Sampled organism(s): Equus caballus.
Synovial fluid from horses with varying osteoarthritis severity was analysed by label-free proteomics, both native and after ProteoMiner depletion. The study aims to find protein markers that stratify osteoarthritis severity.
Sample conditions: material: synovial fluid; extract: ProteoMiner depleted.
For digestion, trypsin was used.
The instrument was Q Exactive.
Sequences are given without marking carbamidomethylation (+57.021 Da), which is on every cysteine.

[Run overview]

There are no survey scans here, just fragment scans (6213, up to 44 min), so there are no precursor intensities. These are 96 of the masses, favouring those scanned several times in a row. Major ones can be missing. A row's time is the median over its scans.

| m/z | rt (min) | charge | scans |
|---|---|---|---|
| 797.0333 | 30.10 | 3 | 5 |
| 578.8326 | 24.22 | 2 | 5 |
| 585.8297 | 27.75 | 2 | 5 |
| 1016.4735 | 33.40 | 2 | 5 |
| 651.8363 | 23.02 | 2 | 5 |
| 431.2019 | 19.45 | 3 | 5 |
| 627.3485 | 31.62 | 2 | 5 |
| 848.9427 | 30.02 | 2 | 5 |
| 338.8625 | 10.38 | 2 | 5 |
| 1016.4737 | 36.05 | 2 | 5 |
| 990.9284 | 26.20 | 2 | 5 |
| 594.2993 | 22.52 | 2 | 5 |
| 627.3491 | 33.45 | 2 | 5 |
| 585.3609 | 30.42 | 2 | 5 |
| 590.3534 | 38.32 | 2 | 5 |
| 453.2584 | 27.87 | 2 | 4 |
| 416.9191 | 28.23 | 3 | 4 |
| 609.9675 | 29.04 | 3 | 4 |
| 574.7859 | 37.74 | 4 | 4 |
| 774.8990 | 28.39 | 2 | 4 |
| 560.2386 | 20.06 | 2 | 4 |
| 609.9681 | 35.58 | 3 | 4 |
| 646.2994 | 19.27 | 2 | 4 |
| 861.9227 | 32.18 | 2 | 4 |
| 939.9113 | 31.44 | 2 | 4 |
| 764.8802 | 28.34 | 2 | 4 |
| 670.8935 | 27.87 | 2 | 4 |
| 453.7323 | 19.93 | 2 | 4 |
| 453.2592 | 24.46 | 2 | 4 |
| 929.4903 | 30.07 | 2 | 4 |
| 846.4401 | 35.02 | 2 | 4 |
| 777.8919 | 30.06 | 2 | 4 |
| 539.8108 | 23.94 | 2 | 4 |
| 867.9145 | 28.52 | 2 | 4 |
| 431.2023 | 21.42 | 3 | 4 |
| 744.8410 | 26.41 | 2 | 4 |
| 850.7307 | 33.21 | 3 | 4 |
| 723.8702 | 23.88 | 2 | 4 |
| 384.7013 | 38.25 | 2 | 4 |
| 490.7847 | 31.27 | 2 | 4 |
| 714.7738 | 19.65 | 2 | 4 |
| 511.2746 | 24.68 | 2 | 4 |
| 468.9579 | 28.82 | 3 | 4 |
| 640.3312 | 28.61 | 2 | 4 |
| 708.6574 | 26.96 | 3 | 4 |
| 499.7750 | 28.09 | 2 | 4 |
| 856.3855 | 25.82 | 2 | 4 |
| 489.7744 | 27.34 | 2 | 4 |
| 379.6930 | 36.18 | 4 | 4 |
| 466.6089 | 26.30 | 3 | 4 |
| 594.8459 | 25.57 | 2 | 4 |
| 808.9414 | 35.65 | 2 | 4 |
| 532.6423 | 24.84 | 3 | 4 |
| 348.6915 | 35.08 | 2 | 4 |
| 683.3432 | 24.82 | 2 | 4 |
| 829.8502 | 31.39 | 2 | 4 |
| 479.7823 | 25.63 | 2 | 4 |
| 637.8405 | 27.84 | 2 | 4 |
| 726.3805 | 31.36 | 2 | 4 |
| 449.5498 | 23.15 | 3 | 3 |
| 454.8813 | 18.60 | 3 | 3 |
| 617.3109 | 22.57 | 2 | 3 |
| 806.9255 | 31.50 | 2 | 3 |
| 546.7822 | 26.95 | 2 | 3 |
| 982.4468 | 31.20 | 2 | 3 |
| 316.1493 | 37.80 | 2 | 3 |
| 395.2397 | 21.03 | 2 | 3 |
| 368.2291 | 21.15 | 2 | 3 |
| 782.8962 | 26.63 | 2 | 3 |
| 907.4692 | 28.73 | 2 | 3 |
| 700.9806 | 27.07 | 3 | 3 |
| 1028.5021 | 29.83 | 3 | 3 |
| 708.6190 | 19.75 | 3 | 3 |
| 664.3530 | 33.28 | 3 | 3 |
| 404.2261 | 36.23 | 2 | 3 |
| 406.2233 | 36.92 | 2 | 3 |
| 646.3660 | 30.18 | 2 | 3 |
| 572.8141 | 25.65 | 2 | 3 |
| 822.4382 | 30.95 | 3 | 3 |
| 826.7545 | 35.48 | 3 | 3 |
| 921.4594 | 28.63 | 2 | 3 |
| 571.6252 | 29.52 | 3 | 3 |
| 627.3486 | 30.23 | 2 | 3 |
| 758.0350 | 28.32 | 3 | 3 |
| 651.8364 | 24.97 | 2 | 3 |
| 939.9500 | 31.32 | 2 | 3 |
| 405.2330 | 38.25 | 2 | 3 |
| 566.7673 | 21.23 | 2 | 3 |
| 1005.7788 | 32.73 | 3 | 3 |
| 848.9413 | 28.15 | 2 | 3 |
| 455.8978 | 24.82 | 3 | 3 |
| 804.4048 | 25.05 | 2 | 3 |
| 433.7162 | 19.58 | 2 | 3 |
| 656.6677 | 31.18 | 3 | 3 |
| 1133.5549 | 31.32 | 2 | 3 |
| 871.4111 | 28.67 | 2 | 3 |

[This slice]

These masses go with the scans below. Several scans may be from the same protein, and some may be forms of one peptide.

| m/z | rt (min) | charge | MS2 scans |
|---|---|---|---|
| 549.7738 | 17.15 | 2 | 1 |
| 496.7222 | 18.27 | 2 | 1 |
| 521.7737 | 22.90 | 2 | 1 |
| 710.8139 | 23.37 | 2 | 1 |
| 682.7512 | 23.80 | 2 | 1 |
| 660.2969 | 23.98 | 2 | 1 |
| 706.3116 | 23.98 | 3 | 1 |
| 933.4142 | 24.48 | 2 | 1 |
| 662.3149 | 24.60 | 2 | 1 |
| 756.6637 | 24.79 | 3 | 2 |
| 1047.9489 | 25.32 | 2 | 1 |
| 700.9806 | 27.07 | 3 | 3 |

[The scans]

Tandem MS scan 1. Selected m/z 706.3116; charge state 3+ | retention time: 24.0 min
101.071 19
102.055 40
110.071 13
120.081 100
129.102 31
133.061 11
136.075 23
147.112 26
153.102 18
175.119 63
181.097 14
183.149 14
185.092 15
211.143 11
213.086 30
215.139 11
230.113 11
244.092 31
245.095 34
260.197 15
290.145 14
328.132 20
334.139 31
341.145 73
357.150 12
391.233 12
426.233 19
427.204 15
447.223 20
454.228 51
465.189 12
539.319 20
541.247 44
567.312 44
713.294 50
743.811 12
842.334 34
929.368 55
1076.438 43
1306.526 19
Marked peaks: 175.119 = y1 | 290.145 = y2 | 427.204 = y3 | 541.247 = y4 | 713.294 = y6 | 357.150 = y6^2 | 842.334 = y7 | 929.368 = y8 | 465.189 = y8^2 | 1076.438 = y9 | 1306.526 = y11 | 211.143 = b2 | 454.228 = b4 | 567.312 = b5 | 183.149 = a2 | 426.233 = a4 | 539.319 = a5 | 185.092 = internal PD-CO | 213.086 = internal PD | 244.092 = internal DQ | 245.095 = internal PM(+15.99) | 341.145 = internal PDQ | 101.071 = imm(Q) | 102.055 = imm(E) | 110.071 = imm(H) | 120.081 = imm(F)
Best match: LPDQLPM(+15.99)TEFSEGDNHDR
Posterior probability: 99%
From: Clusterin (CLU, Q29482)

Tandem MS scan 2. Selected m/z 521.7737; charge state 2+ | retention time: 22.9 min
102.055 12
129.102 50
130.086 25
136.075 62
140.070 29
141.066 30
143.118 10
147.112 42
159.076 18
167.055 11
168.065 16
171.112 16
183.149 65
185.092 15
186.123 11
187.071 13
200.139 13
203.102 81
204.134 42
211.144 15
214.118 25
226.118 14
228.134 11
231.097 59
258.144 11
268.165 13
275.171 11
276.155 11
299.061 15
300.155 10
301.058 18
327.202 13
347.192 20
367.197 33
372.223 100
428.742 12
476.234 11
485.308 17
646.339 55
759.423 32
Marked peaks: 147.112 = y1 | 276.155 = y2 | 347.192 = y3 | 476.234 = y4 | 646.339 = y6 | 759.423 = y7 | 428.742 = y8^2 | 187.071 = b2 | 129.102 = y1-H2O | 130.086 = y1-NH3 | 258.144 = y2-H2O | 159.076 = a2 | 268.165 = internal PLG | 300.155 = internal GLE | 102.055 = imm(E)
Best match: ADPLGLEAEK
Posterior probability: 99%
From: 10-formyltetrahydrofolate dehydrogenase (ALDH1L1, H9H007)

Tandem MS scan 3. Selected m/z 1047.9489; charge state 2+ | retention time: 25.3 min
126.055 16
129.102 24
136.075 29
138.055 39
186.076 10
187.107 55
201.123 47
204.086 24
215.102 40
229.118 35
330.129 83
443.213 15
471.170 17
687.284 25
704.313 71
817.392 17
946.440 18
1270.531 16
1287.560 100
Marked peaks: 704.313 = y6 | 817.392 = y7 | 946.440 = y8 | 1287.560 = y11 | 215.102 = b2 | 330.129 = b3 | 443.213 = b4 | 687.284 = y6-NH3 | 1270.531 = y11-NH3 | 187.107 = a2 | 201.123 = internal DI-CO | 229.118 = internal DI | 471.170 = internal PDEE | 136.075 = imm(Y)
Best match: DVDIDSYPDEELPCSARN
Posterior probability: 90%
From: Thrombospondin-4 (THBS4, F7E0P3)

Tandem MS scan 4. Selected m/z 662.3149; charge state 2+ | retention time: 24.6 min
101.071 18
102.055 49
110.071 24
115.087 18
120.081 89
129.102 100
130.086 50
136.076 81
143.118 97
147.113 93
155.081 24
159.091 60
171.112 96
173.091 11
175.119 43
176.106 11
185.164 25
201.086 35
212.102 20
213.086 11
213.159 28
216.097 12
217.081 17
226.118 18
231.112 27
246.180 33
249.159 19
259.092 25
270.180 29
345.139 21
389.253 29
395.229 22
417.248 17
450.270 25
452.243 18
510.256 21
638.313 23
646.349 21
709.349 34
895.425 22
Marked peaks: 147.113 = y1 | 395.229 = y3 | 510.256 = y4 | 638.313 = y5 | 709.349 = y6 | 895.425 = y7 | 171.112 = b2 | 129.102 = y1-H2O | 130.086 = y1-NH3 | 143.118 = a2 | 173.091 = internal AE-CO | 201.086 = internal AE | 217.081 = internal DT | 259.092 = internal EE | 345.139 = internal QDT | 101.071 = imm(Q) | 102.055 = imm(E) | 120.081 = imm(F) | 159.091 = imm(W)
Best match: VAEEWAQDTFK
Posterior probability: 99%
From: Argininosuccinate lyase (ASL, A0A9L0RJP7)

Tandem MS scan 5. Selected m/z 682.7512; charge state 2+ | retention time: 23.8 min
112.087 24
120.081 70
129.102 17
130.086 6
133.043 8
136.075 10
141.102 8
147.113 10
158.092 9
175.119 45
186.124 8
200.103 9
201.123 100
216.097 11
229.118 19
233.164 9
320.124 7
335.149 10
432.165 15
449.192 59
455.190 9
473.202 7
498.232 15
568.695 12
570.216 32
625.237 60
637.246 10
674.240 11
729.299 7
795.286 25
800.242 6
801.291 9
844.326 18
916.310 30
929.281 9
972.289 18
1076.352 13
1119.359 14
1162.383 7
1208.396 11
Marked peaks: 175.119 = y1 | 335.149 = y2 | 449.192 = y3 | 795.286 = y6 | 568.695 = y9^2 | 625.237 = y10^2 | 229.118 = b2 | 570.216 = b5 | 801.291 = b7 | 916.310 = b8 | 158.092 = y1-NH3 | 432.165 = y3-NH3 | 972.289 = y8-NH3 | 1119.359 = y9-NH3 | 201.123 = a2 | 674.240 = parent-NH3^2 | 455.190 = internal IFGD(+21.98) | 112.087 = imm(R-NH3) | 120.081 = imm(F) | 133.043 = imm(C(cam))
Best match: DIFGDACDNCR plus a sodium ion in place of a proton (+21.982 Da), site not determined
Posterior probability: 90%
From: Thrombospondin-4 (THBS4, F7E0P3)

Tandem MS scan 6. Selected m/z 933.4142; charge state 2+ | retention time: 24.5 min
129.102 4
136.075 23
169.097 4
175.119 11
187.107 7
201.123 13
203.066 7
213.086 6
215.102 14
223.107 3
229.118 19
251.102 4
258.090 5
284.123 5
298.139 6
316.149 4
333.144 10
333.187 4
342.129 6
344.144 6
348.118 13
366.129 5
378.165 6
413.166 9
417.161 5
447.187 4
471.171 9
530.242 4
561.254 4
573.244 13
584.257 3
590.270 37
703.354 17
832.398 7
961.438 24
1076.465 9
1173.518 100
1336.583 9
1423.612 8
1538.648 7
Marked peaks: 175.119 = y1 | 333.187 = y3 | 590.270 = y5 | 703.354 = y6 | 832.398 = y7 | 961.438 = y8 | 1076.465 = y9 | 1173.518 = y10 | 1336.583 = y11 | 1423.612 = y12 | 1538.648 = y13 | 215.102 = b2 | 530.242 = b5 | 573.244 = y5-NH3 | 187.107 = a2 | 201.123 = internal DI-CO | 203.066 = internal DS | 213.086 = internal PD | 223.107 = internal SY-CO | 229.118 = internal DI | 251.102 = internal SY | 258.090 = internal PC | 298.139 = internal IDS-H2O | 316.149 = internal IDS | 342.129 = internal PDE | 344.144 = internal DID | 348.118 = internal DSY-H2O | 366.129 = internal DSY | 471.171 = internal PDEE | 584.257 = internal PDEEL | 136.075 = imm(Y)
Best match: VDIDSYPDEELPCSAR
Posterior probability: 99%
From: Thrombospondin-4 (THBS4, F7E0P3)

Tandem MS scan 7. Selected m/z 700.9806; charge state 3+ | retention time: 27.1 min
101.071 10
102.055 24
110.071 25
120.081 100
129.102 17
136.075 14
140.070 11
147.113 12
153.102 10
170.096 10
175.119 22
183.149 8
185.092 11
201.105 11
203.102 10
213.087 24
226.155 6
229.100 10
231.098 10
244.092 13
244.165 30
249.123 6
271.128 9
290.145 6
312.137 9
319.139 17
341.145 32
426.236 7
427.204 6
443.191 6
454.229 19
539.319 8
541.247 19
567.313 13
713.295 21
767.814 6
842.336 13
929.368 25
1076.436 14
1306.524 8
Relative to scan 1, this peptide measures about 15.99 Da lighter. Recurring here: scan 1's y2, y3, y4, y6, y7, y8, y9 and y11.
Marked peaks: 175.119 = y1 | 290.145 = y2 | 427.204 = y3 | 541.247 = y4 | 271.128 = y4^2 | 713.295 = y6 | 842.336 = y7 | 929.368 = y8 | 1076.436 = y9 | 1306.524 = y11 | 767.814 = y13^2 | 454.229 = b4 | 567.313 = b5 | 183.149 = a2 | 426.236 = a4 | 539.319 = a5 | 185.092 = internal PD-CO | 201.105 = internal PM-CO | 203.102 = internal TE-CO | 213.087 = internal PD | 229.100 = internal PM | 231.098 = internal TE | 244.092 = internal DQ | 341.145 = internal PDQ | 101.071 = imm(Q) | 102.055 = imm(E) | 110.071 = imm(H) | 120.081 = imm(F)
Best match: LPDQLPMTEFSEGDNHDR
Posterior probability: 99%
From: Clusterin (CLU, Q29482)

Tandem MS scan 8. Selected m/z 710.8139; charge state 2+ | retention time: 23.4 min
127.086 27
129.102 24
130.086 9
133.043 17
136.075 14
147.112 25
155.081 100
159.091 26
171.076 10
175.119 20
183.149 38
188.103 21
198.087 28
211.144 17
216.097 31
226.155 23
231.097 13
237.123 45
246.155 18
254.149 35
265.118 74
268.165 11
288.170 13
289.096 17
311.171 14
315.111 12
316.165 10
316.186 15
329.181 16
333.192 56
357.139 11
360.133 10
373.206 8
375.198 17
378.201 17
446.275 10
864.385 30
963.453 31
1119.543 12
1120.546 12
Marked peaks: 316.186 = y3 | 373.206 = y4 | 216.097 = b2 | 329.181 = b3 | 198.087 = b2-H2O | 311.171 = b3-H2O | 188.103 = a2 | 133.043 = imm(C(cam))
Best match: NTIAECQACGPLS
Posterior probability: 80%
From: Thrombospondin-4 (THBS4, F7E0P3), if the peptide is right

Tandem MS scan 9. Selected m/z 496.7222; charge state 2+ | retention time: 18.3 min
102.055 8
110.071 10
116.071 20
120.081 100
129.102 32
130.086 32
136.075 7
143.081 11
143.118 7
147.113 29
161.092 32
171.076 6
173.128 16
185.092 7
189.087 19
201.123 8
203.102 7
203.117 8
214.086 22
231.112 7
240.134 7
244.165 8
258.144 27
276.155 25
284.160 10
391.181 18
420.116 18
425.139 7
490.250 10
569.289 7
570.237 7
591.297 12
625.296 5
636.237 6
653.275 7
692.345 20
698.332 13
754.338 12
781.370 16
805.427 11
Marked peaks: 147.113 = y1 | 569.289 = y5 | 698.332 = y6 | 129.102 = y1-H2O | 130.086 = y1-NH3 | 781.370 = y7-CH4SO | 231.112 = b2-CH4SO | 102.055 = imm(E) | 120.081 = imm(F)
Best match: FM(+15.99)ETVAEK + a sodium ion in place of a proton (+21.982 Da) (site open)
Posterior probability: 40%
From: Clusterin (CLU, Q29482), if the peptide is right

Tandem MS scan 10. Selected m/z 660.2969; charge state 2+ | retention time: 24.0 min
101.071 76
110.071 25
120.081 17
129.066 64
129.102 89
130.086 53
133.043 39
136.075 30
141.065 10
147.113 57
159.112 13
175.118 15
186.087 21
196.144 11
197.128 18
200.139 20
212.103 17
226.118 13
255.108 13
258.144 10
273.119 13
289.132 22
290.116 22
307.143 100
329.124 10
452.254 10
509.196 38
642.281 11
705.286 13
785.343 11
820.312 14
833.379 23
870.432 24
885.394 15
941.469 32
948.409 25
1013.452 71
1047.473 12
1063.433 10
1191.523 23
Marked peaks: 147.113 = y1 | 307.143 = y2 | 833.379 = y6 | 948.409 = y7 | 1047.473 = y8 | 1191.523 = y10 | 129.066 = b2 | 186.087 = b3 | 273.119 = b4 | 1013.452 = b10 | 129.102 = y1-H2O | 130.086 = y1-NH3 | 289.132 = y2-H2O | 290.116 = y2-NH3 | 255.108 = b4-H2O | 101.071 = a2 | 133.043 = imm(C(cam)) | 136.075 = imm(Y)
Best match: GAGSVDLYLDCK + a sodium ion in place of a proton (+21.982 Da) (site open)
Posterior probability: 90%
From: Thrombospondin-4 (THBS4, F7E0P3)

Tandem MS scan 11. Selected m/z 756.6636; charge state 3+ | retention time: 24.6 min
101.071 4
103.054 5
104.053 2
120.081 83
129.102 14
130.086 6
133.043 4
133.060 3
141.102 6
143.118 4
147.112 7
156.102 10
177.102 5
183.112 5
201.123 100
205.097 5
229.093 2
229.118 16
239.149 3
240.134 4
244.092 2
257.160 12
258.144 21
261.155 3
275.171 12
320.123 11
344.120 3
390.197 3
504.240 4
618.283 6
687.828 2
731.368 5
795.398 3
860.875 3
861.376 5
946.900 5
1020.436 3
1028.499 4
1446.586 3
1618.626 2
Marked peaks: 147.112 = y1 | 275.171 = y2 | 390.197 = y3 | 504.240 = y4 | 618.283 = y5 | 731.368 = y6 | 687.828 = y11^2 | 860.875 = y14^2 | 946.900 = y16^2 | 1020.436 = y17^2 | 229.118 = b2 | 129.102 = y1-H2O | 130.086 = y1-NH3 | 257.160 = y2-H2O | 258.144 = y2-NH3 | 201.123 = a2 | 177.102 = internal FG-CO | 205.097 = internal FG | 229.093 = internal NN | 244.092 = internal DQ | 320.123 = internal FGD | 344.120 = internal NND | 101.071 = imm(Q) | 120.081 = imm(F) | 133.043 = imm(C(cam)) | 861.376 = y14^2 M+1
Best match: DIFGDACDNCRNVLNNDQK
Posterior probability: 99%
From: Thrombospondin-4 (THBS4, F7E0P3)

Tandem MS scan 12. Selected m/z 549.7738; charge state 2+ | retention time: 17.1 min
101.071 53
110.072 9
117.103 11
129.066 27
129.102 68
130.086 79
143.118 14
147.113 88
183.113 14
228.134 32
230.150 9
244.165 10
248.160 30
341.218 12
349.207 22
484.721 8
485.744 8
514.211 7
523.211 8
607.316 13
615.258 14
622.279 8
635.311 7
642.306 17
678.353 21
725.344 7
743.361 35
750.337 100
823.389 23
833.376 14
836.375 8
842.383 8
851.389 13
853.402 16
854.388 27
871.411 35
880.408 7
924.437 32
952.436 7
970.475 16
Marked peaks: 147.113 = y1 | 871.411 = y7 | 970.475 = y8 | 485.744 = y8^2 | 228.134 = b2 | 341.218 = b3 | 607.316 = b5 | 823.389 = b7 | 952.436 = b8 | 129.102 = y1-H2O | 130.086 = y1-NH3 | 853.402 = y7-H2O | 854.388 = y7-NH3 | 101.071 = a1 | 924.437 = a8 | 110.072 = imm(H)
Best match: QVLEHESEK
Posterior probability: 99%
From: Ubiquitin carboxyl-terminal hydrolase (USP27X, F6YCB2)

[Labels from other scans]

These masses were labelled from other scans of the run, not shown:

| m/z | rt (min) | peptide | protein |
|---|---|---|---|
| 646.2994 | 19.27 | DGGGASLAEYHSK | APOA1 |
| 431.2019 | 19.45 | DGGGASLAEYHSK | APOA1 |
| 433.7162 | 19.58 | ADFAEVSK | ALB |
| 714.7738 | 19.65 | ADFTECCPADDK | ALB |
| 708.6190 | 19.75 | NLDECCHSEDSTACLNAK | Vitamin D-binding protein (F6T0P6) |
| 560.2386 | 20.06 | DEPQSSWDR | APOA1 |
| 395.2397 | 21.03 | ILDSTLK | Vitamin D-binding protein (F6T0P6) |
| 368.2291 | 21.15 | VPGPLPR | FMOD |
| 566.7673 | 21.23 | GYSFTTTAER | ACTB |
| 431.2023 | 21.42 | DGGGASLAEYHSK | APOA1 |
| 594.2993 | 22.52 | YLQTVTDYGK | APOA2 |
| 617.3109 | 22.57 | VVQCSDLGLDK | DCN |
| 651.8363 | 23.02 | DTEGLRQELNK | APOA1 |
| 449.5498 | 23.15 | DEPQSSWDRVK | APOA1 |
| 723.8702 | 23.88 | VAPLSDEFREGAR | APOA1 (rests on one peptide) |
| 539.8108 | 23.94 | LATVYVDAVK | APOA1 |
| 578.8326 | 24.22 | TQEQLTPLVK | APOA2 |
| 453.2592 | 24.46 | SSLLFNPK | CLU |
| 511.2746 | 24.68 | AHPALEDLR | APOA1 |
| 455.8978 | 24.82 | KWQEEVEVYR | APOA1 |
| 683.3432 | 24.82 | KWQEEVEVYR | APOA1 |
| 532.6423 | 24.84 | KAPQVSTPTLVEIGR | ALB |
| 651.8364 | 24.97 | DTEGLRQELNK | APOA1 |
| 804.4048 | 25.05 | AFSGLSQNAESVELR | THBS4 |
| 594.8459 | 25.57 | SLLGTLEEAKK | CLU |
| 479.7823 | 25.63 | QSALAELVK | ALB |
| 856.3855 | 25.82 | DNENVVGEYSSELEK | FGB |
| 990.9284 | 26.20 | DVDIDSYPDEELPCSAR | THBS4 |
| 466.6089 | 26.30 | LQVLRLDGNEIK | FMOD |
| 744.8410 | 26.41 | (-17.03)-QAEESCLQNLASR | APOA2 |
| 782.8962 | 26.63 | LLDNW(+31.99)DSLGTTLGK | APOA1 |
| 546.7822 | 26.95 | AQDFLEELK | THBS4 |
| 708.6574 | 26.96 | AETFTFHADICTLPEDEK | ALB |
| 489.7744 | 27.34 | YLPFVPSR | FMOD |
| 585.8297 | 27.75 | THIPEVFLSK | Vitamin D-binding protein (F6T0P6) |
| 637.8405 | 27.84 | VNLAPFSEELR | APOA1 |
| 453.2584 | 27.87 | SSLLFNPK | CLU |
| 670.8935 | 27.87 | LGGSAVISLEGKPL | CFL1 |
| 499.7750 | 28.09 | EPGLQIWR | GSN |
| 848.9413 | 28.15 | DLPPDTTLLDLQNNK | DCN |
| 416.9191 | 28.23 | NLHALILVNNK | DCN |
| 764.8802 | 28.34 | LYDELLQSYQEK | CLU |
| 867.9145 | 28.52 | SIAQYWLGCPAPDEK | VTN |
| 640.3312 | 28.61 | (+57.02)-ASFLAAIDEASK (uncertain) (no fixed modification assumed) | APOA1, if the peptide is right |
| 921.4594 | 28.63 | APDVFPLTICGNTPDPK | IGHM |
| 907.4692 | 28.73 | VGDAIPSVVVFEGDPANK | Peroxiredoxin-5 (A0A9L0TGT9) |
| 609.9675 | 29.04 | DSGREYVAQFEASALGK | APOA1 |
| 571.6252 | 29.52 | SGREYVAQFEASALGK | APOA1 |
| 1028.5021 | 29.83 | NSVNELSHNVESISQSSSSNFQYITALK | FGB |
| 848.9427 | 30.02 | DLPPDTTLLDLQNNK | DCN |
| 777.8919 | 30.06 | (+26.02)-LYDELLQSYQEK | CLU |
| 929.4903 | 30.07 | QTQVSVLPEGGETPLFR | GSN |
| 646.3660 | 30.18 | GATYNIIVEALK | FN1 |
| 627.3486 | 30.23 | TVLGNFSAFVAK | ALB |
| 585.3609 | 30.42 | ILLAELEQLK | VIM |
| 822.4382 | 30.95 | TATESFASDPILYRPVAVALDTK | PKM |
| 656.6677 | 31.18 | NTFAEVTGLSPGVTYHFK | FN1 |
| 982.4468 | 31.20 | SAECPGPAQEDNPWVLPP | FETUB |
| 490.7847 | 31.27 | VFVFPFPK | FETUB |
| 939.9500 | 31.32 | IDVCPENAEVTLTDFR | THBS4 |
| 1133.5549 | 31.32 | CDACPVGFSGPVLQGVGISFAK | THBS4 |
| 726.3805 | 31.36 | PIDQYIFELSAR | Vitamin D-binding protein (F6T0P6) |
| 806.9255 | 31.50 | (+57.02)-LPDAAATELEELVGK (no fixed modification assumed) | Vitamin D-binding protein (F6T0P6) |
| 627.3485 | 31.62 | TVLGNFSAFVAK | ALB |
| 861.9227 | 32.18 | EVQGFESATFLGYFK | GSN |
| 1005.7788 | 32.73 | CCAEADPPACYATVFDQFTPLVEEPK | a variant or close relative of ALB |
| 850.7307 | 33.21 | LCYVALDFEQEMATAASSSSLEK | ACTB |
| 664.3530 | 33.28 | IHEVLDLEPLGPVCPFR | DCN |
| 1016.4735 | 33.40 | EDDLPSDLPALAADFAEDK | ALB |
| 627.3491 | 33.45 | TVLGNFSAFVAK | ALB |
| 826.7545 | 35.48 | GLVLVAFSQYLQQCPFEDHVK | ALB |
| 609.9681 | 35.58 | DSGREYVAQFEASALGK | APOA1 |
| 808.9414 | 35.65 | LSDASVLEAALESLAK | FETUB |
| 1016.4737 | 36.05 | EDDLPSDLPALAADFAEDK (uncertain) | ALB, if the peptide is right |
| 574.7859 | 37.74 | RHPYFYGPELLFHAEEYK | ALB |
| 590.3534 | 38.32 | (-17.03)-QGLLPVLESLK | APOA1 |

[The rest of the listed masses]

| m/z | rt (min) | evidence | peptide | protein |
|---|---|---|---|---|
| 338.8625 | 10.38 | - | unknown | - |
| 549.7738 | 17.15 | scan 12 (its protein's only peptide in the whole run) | QVLEHESEK | USP27X (rests on one peptide) |
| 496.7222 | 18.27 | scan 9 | FM(+15.99)ETVAEK with a sodium ion in place of a proton (+21.982 Da); the site is not settled (only a guess) | CLU, if the peptide is right |
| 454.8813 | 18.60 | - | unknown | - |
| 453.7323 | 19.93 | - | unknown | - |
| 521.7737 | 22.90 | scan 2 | ADPLGLEAEK | ALDH1L1 |
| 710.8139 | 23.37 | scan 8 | NTIAECQACGPLS (uncertain) | THBS4, if the peptide is right |
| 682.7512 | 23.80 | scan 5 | DIFGDACDNCR with a sodium ion in place of a proton (+21.982 Da) (unlocalised) | THBS4 |
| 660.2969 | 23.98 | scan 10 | GAGSVDLYLDCK, carrying a sodium ion in place of a proton (+21.982 Da) at an undetermined site | THBS4 |
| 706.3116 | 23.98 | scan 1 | LPDQLPM(+15.99)TEFSEGDNHDR | CLU |
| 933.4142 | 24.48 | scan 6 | VDIDSYPDEELPCSAR | THBS4 |
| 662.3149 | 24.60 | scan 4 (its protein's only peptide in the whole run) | VAEEWAQDTFK | ASL (rests on one peptide) |
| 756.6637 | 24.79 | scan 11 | DIFGDACDNCRNVLNNDQK | THBS4 |
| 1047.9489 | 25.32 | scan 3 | DVDIDSYPDEELPCSARN | THBS4 |
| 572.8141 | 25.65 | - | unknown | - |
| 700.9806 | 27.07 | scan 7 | LPDQLPMTEFSEGDNHDR | CLU |
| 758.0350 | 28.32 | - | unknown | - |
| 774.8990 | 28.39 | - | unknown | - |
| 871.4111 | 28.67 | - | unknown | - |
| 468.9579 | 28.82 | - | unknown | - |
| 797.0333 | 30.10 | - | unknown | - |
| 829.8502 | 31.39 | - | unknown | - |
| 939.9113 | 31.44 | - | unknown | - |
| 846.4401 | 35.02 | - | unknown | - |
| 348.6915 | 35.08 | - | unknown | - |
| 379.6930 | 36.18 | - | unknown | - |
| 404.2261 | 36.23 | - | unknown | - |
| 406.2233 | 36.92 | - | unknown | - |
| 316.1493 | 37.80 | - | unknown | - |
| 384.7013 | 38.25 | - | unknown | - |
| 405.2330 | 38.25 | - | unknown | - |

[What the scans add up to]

- Scans 3, 5, 6, 10 and 11: 5 peptides of Thrombospondin-4 (THBS4, F7E0P3). These scans cover residues 137-148, 464-481 and 537-555 of its 961 residues. Scan 8 may belong here too.